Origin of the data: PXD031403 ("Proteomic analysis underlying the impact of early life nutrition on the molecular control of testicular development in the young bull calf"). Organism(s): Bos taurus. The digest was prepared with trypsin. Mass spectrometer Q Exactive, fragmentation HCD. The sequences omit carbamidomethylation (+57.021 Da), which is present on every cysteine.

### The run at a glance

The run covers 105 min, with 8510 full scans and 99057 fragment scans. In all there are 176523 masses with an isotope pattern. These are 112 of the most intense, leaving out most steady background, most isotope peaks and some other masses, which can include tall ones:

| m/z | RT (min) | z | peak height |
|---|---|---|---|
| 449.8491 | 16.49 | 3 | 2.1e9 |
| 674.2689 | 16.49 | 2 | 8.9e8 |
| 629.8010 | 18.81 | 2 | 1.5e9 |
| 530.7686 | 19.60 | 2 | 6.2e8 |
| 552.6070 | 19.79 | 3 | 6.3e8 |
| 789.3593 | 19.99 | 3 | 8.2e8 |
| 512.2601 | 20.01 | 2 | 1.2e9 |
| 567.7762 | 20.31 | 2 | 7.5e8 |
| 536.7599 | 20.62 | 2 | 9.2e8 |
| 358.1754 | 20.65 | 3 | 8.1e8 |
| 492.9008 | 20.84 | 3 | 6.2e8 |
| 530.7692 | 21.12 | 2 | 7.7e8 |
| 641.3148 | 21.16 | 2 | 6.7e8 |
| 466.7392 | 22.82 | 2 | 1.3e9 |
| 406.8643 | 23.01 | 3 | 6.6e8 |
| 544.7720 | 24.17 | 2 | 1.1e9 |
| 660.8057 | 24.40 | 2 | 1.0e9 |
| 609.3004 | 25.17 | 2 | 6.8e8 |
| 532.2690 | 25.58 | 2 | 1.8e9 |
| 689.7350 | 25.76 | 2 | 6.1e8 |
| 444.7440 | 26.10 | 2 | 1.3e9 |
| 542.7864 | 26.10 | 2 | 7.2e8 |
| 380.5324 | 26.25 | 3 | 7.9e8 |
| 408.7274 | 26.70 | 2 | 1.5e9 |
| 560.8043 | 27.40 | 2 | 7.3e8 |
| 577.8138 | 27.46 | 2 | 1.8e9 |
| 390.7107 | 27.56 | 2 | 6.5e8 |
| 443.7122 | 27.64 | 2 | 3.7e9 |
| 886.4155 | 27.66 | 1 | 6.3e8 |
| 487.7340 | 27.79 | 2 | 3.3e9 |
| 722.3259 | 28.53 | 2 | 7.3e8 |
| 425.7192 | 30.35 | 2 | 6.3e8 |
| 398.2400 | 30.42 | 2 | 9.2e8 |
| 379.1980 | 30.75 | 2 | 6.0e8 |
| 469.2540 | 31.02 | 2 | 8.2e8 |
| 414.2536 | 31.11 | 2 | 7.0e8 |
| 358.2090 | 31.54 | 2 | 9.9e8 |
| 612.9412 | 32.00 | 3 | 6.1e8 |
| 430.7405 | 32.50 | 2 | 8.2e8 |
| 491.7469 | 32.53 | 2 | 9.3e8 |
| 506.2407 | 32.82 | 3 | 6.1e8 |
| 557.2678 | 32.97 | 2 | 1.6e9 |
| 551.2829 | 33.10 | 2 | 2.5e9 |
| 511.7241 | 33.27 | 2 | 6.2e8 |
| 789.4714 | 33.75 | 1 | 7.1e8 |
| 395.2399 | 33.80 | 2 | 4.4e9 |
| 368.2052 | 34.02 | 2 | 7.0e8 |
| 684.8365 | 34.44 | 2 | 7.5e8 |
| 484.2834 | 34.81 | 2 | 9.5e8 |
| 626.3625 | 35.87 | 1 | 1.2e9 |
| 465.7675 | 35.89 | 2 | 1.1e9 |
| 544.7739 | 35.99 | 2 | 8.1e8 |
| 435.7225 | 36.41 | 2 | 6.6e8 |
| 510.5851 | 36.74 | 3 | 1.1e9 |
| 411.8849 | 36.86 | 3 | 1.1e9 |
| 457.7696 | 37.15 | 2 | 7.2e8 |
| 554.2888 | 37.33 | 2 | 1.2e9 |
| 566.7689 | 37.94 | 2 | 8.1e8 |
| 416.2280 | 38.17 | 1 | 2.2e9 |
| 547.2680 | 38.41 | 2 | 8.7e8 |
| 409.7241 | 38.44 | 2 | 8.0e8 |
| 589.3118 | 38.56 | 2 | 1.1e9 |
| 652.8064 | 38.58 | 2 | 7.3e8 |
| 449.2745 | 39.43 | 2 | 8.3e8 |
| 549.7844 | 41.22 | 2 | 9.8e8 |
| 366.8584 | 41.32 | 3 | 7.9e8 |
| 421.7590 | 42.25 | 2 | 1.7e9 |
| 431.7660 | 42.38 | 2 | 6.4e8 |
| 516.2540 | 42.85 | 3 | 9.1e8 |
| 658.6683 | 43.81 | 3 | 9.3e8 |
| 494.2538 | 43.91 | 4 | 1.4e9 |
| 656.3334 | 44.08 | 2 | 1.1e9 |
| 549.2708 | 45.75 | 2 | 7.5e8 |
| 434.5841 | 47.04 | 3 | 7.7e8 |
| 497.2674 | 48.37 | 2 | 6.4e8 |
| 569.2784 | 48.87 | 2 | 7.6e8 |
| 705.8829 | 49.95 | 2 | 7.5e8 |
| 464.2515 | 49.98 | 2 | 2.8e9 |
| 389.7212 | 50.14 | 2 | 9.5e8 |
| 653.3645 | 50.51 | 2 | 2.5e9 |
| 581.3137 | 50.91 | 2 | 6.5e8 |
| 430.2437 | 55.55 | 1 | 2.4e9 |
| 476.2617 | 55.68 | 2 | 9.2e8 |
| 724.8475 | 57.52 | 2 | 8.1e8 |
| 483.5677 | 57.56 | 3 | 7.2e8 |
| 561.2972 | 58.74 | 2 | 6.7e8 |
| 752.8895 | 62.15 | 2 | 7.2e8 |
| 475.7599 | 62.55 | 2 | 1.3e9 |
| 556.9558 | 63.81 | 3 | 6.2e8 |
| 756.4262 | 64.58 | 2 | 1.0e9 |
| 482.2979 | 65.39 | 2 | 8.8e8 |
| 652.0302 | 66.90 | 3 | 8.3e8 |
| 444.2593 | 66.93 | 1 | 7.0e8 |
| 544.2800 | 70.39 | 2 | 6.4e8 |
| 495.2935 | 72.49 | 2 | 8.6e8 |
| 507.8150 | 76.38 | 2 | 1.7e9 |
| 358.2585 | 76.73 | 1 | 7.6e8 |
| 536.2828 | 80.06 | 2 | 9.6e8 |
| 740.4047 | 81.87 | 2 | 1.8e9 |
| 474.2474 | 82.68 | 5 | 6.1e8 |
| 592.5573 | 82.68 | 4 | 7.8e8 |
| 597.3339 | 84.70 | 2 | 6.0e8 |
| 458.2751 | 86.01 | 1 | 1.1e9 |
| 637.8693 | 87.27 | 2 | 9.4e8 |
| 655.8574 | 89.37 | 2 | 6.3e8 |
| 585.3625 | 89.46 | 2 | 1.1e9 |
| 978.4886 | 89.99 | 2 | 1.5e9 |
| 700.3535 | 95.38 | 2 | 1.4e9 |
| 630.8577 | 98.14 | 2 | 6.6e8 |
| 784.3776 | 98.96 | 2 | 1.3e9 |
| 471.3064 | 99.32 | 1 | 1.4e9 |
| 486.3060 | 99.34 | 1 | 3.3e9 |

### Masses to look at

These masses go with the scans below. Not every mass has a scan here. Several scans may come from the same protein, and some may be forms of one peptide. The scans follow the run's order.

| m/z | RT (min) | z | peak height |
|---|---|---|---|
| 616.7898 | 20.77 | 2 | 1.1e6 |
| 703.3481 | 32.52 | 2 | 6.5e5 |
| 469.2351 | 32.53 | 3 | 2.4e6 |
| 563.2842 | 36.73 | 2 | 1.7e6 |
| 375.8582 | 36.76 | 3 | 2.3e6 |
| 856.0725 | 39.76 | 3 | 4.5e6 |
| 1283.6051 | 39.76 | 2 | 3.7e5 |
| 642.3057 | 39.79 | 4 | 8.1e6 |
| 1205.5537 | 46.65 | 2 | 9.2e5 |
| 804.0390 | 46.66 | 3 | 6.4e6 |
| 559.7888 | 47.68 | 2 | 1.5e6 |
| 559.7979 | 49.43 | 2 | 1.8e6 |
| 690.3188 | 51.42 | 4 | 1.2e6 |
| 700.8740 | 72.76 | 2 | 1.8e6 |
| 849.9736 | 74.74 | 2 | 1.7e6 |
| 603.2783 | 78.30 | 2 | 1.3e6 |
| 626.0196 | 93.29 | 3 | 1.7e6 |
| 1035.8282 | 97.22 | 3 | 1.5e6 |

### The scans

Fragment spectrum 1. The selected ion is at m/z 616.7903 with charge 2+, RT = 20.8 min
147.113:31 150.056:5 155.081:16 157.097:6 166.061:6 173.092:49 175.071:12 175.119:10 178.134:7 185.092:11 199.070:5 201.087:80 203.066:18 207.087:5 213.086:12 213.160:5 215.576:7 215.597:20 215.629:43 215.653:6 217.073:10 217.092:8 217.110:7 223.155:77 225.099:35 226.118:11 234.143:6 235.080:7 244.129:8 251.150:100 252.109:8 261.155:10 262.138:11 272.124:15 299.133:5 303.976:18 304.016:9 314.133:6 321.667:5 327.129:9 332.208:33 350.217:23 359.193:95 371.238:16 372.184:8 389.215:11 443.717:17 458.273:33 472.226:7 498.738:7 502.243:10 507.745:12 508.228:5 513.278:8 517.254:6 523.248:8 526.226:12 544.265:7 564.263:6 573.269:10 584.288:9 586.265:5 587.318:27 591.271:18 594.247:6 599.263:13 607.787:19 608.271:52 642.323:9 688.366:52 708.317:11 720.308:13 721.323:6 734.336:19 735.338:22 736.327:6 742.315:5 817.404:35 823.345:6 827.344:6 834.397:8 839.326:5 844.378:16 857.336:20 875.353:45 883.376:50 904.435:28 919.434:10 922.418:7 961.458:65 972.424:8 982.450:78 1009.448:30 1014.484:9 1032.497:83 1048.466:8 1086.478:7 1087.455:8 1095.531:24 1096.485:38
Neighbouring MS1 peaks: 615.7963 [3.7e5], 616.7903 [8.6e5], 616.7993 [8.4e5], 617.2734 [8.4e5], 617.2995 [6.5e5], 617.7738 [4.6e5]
Labelled peaks: 175.119 (y1), 371.238 (y3), 458.273 (y4), 587.318 (y5), 688.366 (y6), 817.404 (y7), 904.435 (y8), 961.458 (y9), 1032.497 (y10), 201.087 (b2), 272.124 (b3), 443.717 (y8-H2O²⁺), 472.226 (y9-H2O²⁺), 1014.484 (y10-H2O), 507.745 (y10-H2O²⁺), 173.092 (a2), 244.129 (a3), 607.787 (precursor-H2O²⁺), 608.271 (precursor-NH3²⁺), 314.133 (int. ESP)
First choice: AEAGSETESPVR
Conf.: near certain
From: Peptidyl-prolyl cis-trans isomerase FKBP11 (FKBP11, Q2YDL5)

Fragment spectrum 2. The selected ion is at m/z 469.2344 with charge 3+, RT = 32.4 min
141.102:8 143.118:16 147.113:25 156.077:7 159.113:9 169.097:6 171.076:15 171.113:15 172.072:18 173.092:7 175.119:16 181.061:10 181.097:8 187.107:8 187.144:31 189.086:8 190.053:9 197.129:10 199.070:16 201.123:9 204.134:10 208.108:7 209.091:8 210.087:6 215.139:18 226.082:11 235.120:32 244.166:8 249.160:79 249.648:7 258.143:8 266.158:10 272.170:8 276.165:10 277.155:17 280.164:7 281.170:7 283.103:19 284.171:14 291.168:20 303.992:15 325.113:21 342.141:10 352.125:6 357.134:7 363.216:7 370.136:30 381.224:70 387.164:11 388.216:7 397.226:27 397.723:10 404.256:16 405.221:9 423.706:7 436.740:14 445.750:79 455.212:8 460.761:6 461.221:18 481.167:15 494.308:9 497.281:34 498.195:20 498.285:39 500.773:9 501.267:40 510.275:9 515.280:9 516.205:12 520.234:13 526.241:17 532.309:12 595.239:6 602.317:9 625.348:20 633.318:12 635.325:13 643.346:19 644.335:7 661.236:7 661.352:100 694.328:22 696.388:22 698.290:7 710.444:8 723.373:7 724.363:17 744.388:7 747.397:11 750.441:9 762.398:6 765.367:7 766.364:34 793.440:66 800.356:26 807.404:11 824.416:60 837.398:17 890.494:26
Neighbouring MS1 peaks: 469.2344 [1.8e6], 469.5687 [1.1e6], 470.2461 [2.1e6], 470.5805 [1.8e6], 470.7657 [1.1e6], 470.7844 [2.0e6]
Labelled peaks: 147.113 (y1), 284.171 (y2), 381.224 (y3), 494.308 (y4), 625.348 (y5), 696.388 (y6), 793.440 (y7), 397.226 (y7²⁺), 890.494 (y8), 445.750 (y8²⁺), 516.205 (b5), 363.216 (y3-H2O), 501.267 (y9-NH3²⁺), 199.070 (b2-H2O), 370.136 (b4-H2O), 498.195 (b5-H2O), 189.086 (a2), 387.164 (int. SGNQ), 510.275 (int. PPAML)
First choice: ESGNQPPAMLPHK
Conf.: near certain
From: Glutathione S-transferase kappa (GSTK1, A0AAA9TW47)
Probable second peptide in the scan: LYEQLSGK (2+, m/z 469.25): 204.134 (y2), 277.155 (b2), 291.168 (y3), 532.309 (y5), 661.352 (y6), 824.416 (y7)

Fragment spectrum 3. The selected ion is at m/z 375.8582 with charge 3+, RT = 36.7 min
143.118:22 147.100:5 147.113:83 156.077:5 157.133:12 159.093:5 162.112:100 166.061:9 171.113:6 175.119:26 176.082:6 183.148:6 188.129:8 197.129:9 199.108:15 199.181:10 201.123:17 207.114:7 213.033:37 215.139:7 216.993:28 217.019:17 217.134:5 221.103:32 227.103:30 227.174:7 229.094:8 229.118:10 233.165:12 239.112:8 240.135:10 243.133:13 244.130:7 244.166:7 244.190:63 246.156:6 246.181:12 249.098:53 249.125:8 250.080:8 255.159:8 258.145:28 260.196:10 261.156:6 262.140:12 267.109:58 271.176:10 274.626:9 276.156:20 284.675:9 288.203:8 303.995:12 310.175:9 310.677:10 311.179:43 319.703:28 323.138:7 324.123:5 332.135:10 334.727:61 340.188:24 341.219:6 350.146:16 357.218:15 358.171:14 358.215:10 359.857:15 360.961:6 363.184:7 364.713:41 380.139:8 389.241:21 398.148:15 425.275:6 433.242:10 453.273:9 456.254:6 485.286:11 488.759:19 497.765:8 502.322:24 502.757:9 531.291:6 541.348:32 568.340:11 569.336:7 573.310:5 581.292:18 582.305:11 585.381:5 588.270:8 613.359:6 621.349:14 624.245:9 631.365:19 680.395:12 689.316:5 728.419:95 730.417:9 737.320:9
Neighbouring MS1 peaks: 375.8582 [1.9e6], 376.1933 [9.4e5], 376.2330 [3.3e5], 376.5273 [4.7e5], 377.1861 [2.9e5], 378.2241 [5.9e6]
Labelled peaks: 147.113 (y1), 276.156 (y2), 389.241 (y3), 502.322 (y4), 631.365 (y5), 728.419 (y6), 364.713 (y6²⁺), 433.242 (y7²⁺), 497.765 (y8²⁺), 398.148 (b3), 624.245 (b5), 737.320 (b6), 258.145 (y2-H2O), 613.359 (y5-H2O), 488.759 (y8-H2O²⁺), 380.139 (b3-H2O), 340.188 (int. PEL), 453.273 (int. PELL)
First choice: MEHPELLEK
Conf.: near certain
From: Glutathione S-transferase kappa (GSTK1, A0AAA9TW47)

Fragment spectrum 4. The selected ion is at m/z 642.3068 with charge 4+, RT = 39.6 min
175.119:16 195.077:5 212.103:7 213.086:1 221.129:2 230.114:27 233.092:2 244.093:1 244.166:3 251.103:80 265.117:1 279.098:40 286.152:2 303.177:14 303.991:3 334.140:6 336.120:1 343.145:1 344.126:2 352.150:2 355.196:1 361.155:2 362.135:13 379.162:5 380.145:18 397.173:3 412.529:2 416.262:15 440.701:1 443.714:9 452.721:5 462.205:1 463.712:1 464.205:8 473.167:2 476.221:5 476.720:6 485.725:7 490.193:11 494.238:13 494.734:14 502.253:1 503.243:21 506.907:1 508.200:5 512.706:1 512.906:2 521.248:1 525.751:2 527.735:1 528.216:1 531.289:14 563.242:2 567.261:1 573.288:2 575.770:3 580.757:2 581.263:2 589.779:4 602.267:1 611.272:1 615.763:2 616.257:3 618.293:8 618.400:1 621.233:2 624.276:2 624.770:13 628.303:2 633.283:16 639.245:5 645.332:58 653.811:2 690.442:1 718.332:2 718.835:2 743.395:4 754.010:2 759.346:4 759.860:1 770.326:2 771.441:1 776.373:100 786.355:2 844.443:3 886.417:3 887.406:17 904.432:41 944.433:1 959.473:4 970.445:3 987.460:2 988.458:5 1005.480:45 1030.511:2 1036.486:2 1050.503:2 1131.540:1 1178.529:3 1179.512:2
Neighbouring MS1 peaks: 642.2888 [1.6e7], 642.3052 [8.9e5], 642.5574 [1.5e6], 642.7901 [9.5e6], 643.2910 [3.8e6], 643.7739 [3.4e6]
Labelled peaks: 244.166 (y2), 502.253 (y4), 573.288 (y5), 743.395 (y7), 844.443 (y8), 959.473 (y9), 1030.511 (y10), 1131.540 (y11), 440.701 (b7²⁺), 476.221 (b8²⁺), 1050.503 (b9), 525.751 (b9²⁺), 589.779 (b10²⁺), 618.293 (b11²⁺), 412.529 (b11³⁺), 653.811 (b12²⁺), 718.332 (b13²⁺), 512.906 (b14³⁺), 355.196 (y3-H2O), 581.263 (b10-NH3²⁺), 759.860 (b14-H2O²⁺), 988.458 (b19-H2O²⁺), 718.835 (b13²⁺ 13C)
First choice: RDVHENEAVQGAETADTGLAEEPK
Conf.: very likely
From: Family with sequence similarity 114 member A1 (FAM114A1, A0A3Q1NHI6)
Probable second peptide in the scan: DYTQMNDLQR (2+, m/z 642.29): 175.119 (y1), 279.098 (b2), 303.177 (y2), 380.145 (b3), 416.262 (y3), 531.289 (y4), 639.245 (b5), 645.332 (y5), 776.373 (y6), 904.432 (y7), 1005.480 (y8)

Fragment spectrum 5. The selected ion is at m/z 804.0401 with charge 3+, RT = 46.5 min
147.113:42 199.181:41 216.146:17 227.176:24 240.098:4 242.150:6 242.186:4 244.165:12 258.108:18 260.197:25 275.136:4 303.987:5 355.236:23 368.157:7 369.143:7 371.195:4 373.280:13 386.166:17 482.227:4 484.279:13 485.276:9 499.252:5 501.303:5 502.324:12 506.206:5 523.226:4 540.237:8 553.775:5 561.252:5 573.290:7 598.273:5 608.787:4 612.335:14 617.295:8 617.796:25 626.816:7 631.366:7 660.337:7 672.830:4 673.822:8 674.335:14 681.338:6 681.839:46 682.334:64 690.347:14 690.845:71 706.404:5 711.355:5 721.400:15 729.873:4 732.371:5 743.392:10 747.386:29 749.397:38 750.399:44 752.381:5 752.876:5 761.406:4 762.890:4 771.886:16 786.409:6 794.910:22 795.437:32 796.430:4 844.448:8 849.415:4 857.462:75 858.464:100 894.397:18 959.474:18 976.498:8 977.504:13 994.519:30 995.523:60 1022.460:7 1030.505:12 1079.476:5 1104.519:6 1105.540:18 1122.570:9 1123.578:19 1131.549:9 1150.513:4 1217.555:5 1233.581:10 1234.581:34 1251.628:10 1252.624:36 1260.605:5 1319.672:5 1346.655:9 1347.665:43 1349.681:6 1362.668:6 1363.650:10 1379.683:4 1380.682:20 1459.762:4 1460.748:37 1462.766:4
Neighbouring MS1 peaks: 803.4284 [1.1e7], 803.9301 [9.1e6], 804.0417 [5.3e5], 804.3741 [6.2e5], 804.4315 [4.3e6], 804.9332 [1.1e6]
Relative to scan 4, this peptide measures about 156.10 Da lighter. Shared peaks include scan 4's y2, y5, y7, y8, y9, y10 and y11. Moved by the same mass, divided by the ion's charge: scan 4's b9 to 894.397 (b8 here), b11²⁺ to 540.237 (b10²⁺ here).
Labelled peaks: 147.113 (y1), 244.165 (y2), 573.290 (y5), 743.392 (y7), 844.448 (y8), 959.474 (y9), 1030.505 (y10), 1131.549 (y11), 1260.605 (y12), 894.397 (b8), 1022.460 (b9), 1079.476 (b10), 540.237 (b10²⁺), 1150.513 (b11)
First choice: DVHENEAVQGAETADTGLAEEPK
Conf.: very likely
From: Family with sequence similarity 114 member A1 (FAM114A1, A0A3Q1NHI6)

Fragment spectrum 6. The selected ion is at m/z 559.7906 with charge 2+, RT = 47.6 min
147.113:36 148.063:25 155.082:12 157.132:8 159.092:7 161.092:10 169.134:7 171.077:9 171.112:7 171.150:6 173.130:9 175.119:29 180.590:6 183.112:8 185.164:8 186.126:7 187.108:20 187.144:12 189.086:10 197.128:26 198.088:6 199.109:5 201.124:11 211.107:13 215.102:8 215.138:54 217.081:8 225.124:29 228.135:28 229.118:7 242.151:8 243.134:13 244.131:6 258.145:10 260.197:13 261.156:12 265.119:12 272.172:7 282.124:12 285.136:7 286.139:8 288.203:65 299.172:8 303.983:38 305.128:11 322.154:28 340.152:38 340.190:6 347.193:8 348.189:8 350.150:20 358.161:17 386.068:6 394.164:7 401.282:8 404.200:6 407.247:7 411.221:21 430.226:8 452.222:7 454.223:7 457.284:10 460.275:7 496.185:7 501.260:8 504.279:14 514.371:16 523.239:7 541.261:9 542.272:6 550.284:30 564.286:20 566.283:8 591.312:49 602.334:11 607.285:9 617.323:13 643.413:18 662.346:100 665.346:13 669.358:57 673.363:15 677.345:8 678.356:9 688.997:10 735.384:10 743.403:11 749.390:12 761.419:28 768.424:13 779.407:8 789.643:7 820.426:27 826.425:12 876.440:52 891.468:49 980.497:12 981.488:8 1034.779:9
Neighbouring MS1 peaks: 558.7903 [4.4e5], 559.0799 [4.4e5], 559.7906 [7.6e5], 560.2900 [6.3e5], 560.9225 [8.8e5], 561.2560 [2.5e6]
Labelled peaks: 175.119 (y1), 288.203 (y2), 504.279 (y4), 591.312 (y5), 662.346 (y6), 761.419 (y7), 876.440 (y8), 243.134 (b2), 358.161 (b3), 743.403 (y7-H2O), 225.124 (b2-H2O), 340.152 (b3-H2O), 215.138 (a2), 258.145 (int. VAS), 286.139 (int. DVA)
First choice: ELDVASTDLR
Conf.: near certain
From: E3 ubiquitin-protein ligase TRIM21 (TRIM21, Q7YRV4)

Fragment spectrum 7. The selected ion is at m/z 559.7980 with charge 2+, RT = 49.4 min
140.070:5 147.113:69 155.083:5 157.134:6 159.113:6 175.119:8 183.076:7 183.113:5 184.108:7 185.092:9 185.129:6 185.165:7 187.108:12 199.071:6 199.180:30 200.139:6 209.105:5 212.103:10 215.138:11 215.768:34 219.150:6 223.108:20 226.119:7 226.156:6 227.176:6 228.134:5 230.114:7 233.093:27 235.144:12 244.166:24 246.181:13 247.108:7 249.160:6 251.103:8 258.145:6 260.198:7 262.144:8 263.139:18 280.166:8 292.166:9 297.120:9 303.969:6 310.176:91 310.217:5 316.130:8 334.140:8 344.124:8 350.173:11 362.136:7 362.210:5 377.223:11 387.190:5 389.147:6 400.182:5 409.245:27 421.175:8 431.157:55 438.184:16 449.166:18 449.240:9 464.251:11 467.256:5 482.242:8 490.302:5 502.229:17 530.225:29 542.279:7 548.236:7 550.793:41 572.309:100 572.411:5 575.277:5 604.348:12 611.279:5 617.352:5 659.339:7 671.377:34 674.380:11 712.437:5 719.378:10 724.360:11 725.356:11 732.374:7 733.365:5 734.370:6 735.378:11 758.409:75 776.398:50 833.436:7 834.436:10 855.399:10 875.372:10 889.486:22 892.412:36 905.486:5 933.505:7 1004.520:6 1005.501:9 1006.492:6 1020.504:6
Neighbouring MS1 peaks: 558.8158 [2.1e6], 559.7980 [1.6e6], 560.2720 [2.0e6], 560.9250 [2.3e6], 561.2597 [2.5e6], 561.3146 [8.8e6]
Labelled peaks: 147.113 (y1), 246.181 (y2), 377.223 (y3), 490.302 (y4), 604.348 (y5), 719.378 (y6), 776.398 (y7), 889.486 (y8), 230.114 (b2), 212.103 (b2-H2O), 611.279 (b6-H2O), 724.360 (b7-H2O), 725.356 (b7-NH3), 855.399 (b8-H2O), 550.793 (precursor-H2O²⁺), 387.190 (int. TLGD), 400.182 (int. LGDN)
First choice: QTLGDNIMVK
Conf.: near certain
From: Signal peptide peptidase like 2A (SPPL2A, A0A3Q1M238)

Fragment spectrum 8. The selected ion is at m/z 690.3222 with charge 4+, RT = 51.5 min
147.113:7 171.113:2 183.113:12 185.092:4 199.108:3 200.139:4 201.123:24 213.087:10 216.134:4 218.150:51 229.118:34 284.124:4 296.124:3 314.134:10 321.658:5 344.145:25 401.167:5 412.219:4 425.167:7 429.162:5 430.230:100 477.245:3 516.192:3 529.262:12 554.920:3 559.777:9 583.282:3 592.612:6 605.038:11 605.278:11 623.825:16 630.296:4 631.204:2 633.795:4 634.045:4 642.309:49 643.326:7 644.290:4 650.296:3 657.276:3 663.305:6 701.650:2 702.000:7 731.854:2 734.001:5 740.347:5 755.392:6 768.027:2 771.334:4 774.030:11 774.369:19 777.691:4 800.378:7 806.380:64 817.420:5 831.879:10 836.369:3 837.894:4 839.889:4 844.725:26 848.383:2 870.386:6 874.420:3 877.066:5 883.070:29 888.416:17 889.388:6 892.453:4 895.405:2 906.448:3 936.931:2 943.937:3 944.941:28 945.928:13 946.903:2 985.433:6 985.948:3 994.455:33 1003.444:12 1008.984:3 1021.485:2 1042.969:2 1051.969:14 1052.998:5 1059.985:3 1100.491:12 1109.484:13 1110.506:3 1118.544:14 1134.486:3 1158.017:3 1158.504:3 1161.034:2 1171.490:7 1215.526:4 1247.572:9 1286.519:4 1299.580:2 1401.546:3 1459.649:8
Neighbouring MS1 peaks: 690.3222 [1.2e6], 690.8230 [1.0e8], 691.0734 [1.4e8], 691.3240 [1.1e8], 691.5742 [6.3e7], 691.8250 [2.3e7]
Labelled peaks: no ion series assigned
First choice: none found
Some peaks fit a peptide that may have been co-isolated: IDDPTDSKPEDWDKPEHIPDPDAK (4+, m/z 690.82): 147.113 (y1), 218.150 (y2), 229.118 (b2), 344.145 (b3), 430.230 (y4), 642.309 (y6), 657.276 (b6), 755.392 (y7), 892.453 (y8), 1118.544 (y10)

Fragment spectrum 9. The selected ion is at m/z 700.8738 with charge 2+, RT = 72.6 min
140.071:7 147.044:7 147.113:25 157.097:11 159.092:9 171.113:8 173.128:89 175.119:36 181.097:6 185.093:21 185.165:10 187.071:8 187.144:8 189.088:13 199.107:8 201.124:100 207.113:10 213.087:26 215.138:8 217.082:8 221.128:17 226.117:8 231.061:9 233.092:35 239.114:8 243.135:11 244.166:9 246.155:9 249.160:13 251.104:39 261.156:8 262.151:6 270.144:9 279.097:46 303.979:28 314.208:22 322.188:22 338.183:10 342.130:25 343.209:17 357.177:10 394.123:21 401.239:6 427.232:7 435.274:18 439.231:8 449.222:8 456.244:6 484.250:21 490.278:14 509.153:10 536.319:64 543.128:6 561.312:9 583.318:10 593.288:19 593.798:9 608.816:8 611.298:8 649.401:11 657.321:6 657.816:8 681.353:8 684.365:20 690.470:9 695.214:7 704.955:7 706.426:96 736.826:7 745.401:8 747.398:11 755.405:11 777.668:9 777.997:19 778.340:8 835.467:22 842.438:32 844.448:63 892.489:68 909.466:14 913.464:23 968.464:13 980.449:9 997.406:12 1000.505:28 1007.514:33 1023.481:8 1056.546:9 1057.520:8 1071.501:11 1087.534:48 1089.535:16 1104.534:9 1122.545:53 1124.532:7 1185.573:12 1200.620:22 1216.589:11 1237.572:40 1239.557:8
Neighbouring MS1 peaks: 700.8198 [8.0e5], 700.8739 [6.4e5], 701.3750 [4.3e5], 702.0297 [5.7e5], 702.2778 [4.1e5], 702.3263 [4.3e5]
Labelled peaks: 427.232 (y4), 484.250 (y5), 583.318 (y6), 684.365 (y7), 755.405 (y8), 842.438 (y9), 913.464 (y10), 1000.505 (y11), 1087.534 (y12), 1200.620 (y13), 201.124 (b2), 314.208 (b3), 401.239 (b4), 215.138 (y2-H2O), 173.128 (a2)
First choice: SLLSSASATVGHGLT
Conf.: near certain
From: Family with sequence similarity 114 member A1 (FAM114A1, A0A3Q1NHI6)

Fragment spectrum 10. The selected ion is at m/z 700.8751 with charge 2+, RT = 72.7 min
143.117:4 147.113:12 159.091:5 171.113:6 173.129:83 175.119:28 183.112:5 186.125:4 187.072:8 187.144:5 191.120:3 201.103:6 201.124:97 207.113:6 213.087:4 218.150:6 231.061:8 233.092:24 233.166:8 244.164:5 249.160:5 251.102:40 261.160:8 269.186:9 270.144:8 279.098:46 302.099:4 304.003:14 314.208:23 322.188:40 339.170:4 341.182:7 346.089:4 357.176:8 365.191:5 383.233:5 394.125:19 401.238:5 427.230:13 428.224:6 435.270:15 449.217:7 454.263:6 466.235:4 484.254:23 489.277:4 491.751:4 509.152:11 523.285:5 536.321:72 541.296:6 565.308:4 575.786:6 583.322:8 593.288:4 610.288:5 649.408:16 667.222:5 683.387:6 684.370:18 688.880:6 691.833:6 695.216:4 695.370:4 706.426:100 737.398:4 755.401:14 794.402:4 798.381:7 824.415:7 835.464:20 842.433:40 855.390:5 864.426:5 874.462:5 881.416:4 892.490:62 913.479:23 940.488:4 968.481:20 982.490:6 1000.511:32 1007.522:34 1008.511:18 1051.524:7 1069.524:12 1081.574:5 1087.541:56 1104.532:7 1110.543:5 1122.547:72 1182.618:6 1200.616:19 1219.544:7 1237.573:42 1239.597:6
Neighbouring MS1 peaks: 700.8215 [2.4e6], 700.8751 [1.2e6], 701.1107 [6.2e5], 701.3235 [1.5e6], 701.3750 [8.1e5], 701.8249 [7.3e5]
Same precursor as scan 9 and at about the same time. The peaks in common include scan 9's y6, y7, y8, y9, y10, y11, y12 and y13.
Labelled peaks: 427.230 (y4), 484.254 (y5), 583.322 (y6), 684.370 (y7), 755.401 (y8), 842.433 (y9), 913.479 (y10), 1000.511 (y11), 1087.541 (y12), 1200.616 (y13), 201.124 (b2), 314.208 (b3), 401.238 (b4), 466.235 (y5-H2O), 565.308 (y6-H2O), 737.398 (y8-H2O), 824.415 (y9-H2O), 982.490 (y11-H2O), 491.751 (y11-H2O²⁺), 1069.524 (y12-H2O), 1182.618 (y13-H2O), 183.112 (b2-H2O), 383.233 (b4-H2O), 541.296 (b6-H2O), 575.786 (b13-H2O²⁺), 173.129 (a2), 365.191 (int. GHGL)
First choice: SLLSSASATVGHGLT
Conf.: near certain
From: Family with sequence similarity 114 member A1 (FAM114A1, A0A3Q1NHI6)

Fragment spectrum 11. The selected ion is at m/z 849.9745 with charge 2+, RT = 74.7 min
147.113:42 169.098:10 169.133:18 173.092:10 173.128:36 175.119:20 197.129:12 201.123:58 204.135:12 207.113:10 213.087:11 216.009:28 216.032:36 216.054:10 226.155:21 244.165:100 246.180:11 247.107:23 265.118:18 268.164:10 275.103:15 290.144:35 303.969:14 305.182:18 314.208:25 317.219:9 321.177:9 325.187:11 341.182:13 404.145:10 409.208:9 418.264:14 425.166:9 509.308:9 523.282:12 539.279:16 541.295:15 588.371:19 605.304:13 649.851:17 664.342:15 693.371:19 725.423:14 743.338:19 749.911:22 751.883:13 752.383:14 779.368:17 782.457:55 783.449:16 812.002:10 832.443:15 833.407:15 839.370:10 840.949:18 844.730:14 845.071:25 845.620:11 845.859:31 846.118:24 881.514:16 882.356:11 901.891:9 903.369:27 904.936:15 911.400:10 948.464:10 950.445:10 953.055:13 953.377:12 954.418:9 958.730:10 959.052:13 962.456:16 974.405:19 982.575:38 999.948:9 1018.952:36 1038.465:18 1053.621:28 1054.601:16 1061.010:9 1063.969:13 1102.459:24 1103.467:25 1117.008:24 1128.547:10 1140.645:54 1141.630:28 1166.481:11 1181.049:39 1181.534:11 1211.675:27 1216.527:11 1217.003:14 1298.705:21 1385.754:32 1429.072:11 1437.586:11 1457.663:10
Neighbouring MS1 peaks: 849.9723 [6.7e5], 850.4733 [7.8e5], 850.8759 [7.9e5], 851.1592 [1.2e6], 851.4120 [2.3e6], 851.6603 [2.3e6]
Relative to scan 10, this peptide measures about 298.20 Da heavier. The peaks in common include scan 10's b2 and b3. Moved by the same mass: that scan's y4 to 725.423 (y7 here), y5 to 782.457 (y8 here), y6 to 881.514 (y9 here), y7 to 982.575 (y10 here), y8 to 1053.621 (y11 here).
Labelled peaks: 147.113 (y1), 246.180 (y2), 317.219 (y3), 418.264 (y4), 588.371 (y6), 725.423 (y7), 782.457 (y8), 881.514 (y9), 982.575 (y10), 1053.621 (y11), 1140.645 (y12), 1211.675 (y13), 1298.705 (y14), 649.851 (y14²⁺), 1385.754 (y15), 693.371 (y15²⁺), 749.911 (y16²⁺), 201.123 (b2), 314.208 (b3), 541.295 (b6-H2O), 173.128 (a2)
First choice: SLLSSASATVGHGLTAVK
Conf.: near certain
From: Family with sequence similarity 114 member A1 (FAM114A1, A0A3Q1NHI6)
Probable second peptide in the scan: QAFTDVATGSLGQGLGAACGM(ox)AYTGK (3+, m/z 850.07): 204.135 (y2), 305.182 (y3), 539.279 (y5), 743.338 (y7), 903.369 (y8), 974.405 (y9), 1102.459 (y11)

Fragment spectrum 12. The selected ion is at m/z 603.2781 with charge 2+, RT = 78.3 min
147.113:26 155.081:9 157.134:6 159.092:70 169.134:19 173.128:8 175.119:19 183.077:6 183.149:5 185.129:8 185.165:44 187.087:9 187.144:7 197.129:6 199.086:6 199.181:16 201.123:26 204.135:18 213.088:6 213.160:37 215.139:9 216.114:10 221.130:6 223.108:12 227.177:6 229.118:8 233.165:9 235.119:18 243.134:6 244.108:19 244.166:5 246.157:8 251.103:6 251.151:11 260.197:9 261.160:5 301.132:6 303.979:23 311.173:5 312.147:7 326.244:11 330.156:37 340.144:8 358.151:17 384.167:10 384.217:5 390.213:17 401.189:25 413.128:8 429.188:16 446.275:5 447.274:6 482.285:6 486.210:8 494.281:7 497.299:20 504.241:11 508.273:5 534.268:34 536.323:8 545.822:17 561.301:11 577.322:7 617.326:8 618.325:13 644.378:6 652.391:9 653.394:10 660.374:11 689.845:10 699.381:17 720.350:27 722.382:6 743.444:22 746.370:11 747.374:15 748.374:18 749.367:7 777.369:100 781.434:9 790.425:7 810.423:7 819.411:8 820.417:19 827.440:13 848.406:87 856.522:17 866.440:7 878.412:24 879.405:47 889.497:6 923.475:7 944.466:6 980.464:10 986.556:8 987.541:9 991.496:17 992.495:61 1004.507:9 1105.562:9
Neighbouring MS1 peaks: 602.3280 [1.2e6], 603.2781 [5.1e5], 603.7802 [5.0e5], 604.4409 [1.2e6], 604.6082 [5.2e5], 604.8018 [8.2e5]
Labelled peaks: 147.113 (y1), 204.135 (y2), 390.213 (y3), 534.268 (y5), 720.350 (y6), 777.369 (y7), 848.406 (y8), 358.151 (b4), 429.188 (b5), 486.210 (b6), 340.144 (b4-H2O), 330.156 (a4), 301.132 (int. GGW), 159.092 (imm W)
First choice: GGGWAGWGSWGK
Conf.: near certain
From: Family with sequence similarity 114 member A1 (FAM114A1, A0A3Q1NHI6)
Probable second peptide in the scan: VLLMELEEAR (2+, m/z 601.83): 175.119 (y1), 213.160 (b2), 246.157 (y2), 326.244 (b3), 504.241 (y4), 617.326 (y5), 746.370 (y6)

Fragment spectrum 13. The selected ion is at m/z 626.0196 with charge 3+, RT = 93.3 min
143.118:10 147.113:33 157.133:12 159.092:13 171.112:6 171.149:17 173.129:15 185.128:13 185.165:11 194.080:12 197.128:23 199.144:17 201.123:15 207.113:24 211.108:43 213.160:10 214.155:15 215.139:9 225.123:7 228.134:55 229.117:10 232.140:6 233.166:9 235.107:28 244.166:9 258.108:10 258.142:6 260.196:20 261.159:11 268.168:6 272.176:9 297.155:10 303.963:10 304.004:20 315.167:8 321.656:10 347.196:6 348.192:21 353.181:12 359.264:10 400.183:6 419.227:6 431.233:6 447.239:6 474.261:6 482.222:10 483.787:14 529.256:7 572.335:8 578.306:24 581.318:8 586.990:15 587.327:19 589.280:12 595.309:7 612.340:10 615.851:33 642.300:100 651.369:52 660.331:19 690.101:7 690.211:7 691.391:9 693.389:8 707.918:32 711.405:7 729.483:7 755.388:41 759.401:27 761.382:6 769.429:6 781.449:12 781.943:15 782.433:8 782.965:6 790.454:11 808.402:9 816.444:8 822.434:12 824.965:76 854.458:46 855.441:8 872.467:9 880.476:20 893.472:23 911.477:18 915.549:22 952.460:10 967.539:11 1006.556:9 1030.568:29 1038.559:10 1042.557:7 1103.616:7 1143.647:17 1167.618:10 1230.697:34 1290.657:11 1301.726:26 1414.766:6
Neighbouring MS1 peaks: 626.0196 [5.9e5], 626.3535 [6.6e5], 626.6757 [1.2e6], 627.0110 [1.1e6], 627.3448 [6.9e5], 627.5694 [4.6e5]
Labelled peaks: 147.113 (y1), 260.196 (y2), 359.264 (y3), 729.483 (y6), 915.549 (y8), 1030.568 (y9), 1143.647 (y10), 572.335 (y10²⁺), 1230.697 (y11), 615.851 (y11²⁺), 1301.726 (y12), 651.369 (y12²⁺), 707.918 (y13²⁺), 781.449 (y14²⁺), 824.965 (y15²⁺), 228.134 (b2), 315.167 (b3), 759.401 (b14²⁺), 816.444 (y15-NH3²⁺), 880.476 (y16-NH3²⁺), 211.108 (b2-NH3), 297.155 (b3-H2O), 348.192 (int. SFL), 419.227 (int. SFLA)
First choice: VQSFLASLDGEKLEVLK
Conf.: near certain
From: Family with sequence similarity 114 member A1 (FAM114A1, A0A3Q1NHI6)

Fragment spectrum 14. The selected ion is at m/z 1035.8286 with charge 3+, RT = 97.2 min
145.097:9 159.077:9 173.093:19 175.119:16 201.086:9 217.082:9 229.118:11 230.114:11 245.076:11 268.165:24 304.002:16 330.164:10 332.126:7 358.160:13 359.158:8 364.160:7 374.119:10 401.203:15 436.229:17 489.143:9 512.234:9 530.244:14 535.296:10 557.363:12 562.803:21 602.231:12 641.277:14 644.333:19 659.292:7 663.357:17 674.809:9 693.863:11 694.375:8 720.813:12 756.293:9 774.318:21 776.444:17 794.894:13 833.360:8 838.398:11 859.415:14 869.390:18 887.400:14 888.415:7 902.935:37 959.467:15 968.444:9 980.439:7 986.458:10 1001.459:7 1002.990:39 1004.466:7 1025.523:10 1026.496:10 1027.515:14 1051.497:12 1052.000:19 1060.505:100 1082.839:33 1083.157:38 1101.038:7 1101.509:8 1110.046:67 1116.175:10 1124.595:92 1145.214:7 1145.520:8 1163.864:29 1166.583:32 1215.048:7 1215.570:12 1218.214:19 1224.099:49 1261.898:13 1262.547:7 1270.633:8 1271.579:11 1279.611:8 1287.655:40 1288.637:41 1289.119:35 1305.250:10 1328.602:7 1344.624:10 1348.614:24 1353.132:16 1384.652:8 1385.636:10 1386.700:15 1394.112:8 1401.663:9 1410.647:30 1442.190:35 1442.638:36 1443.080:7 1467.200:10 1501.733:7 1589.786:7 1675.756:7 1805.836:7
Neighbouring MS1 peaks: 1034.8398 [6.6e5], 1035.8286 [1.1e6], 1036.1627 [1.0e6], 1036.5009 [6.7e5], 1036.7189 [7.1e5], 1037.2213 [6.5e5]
Labelled peaks: 175.119 (y1), 436.229 (y3), 535.296 (y4), 663.357 (y5), 776.444 (y6), 1124.595 (y9), 562.803 (y9²⁺), 1287.655 (y10), 644.333 (y10²⁺), 693.863 (y11²⁺), 1501.733 (y12), 794.894 (y13²⁺), 859.415 (y14²⁺), 902.935 (y15²⁺), 959.467 (y16²⁺), 1002.990 (y17²⁺), 1060.505 (y18²⁺), 1110.046 (y19²⁺), 1166.583 (y20²⁺), 1224.099 (y21²⁺), 1288.637 (y22²⁺), 1353.132 (y23²⁺), 1410.647 (y24²⁺), 1467.200 (y25²⁺), 173.093 (b2), 401.203 (b4), 530.244 (b5), 659.292 (b6), 774.318 (b7), 887.400 (b8), 986.458 (b9), 1101.509 (b10), 1270.633 (y10-NH3), 1051.497 (y18-H2O²⁺), 1052.000 (y18-NH3²⁺), 1101.038 (y19-H2O²⁺), 1215.570 (y21-NH3²⁺), 1279.611 (y22-H2O²⁺), 1344.624 (y23-NH3²⁺), 1401.663 (y24-H2O²⁺), 268.165 (b3-H2O), 512.234 (b5-H2O), 641.277 (b6-H2O), 756.293 (b7-H2O), 869.390 (b8-H2O), 968.444 (b9-H2O), 145.097 (a2), 217.082 (int. SE), 229.118 (int. LD), 245.076 (int. DE), 330.164 (int. TLD), 358.160 (int. LDE), 374.119 (int. DEE), 489.143 (int. DEED)
First choice: ATLDEEDLVDSLSESDVYPNHLQVNFR
Conf.: near certain
From: Endothelin-converting enzyme 1 (ECE1, P42891)

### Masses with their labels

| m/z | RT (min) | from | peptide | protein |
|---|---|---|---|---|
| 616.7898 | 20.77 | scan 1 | AEAGSETESPVR | FKBP11 |
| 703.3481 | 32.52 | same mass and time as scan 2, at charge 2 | ESGNQPPAMLPHK | GSTK1 |
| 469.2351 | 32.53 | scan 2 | ESGNQPPAMLPHK | GSTK1 |
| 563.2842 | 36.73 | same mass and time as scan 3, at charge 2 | MEHPELLEK | GSTK1 |
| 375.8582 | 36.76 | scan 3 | MEHPELLEK | GSTK1 |
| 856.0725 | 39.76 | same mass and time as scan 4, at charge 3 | RDVHENEAVQGAETADTGLAEEPK | FAM114A1 |
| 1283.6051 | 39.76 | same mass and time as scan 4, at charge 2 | RDVHENEAVQGAETADTGLAEEPK | FAM114A1 |
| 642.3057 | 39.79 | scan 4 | RDVHENEAVQGAETADTGLAEEPK | FAM114A1 |
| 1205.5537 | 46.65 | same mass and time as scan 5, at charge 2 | DVHENEAVQGAETADTGLAEEPK | FAM114A1 |
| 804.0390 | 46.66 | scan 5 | DVHENEAVQGAETADTGLAEEPK | FAM114A1 |
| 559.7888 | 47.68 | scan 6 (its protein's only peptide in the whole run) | ELDVASTDLR | TRIM21 (rests on one peptide) |
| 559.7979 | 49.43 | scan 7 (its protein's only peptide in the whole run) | QTLGDNIMVK | SPPL2A (rests on one peptide) |
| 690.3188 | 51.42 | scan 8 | unassigned | - |
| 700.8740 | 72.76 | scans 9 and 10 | SLLSSASATVGHGLT | FAM114A1 |
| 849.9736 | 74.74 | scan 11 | SLLSSASATVGHGLTAVK | FAM114A1 |
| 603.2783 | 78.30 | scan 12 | GGGWAGWGSWGK | FAM114A1 |
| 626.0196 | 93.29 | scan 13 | VQSFLASLDGEKLEVLK | FAM114A1 |
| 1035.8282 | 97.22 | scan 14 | ATLDEEDLVDSLSESDVYPNHLQVNFR | ECE1 |

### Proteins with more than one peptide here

- Scans 2 and 3: 2 peptides of Glutathione S-transferase kappa (GSTK1, A0AAA9TW47). These scans cover residues 50-62 and 108-116 of its 226 residues.
- Scans 4, 5, 9, 10, 11, 12 and 13: 6 peptides of Family with sequence similarity 114 member A1 (FAM114A1, A0A3Q1NHI6). These scans cover residues 108-131, 182-211 and 374-390 of its 621 residues.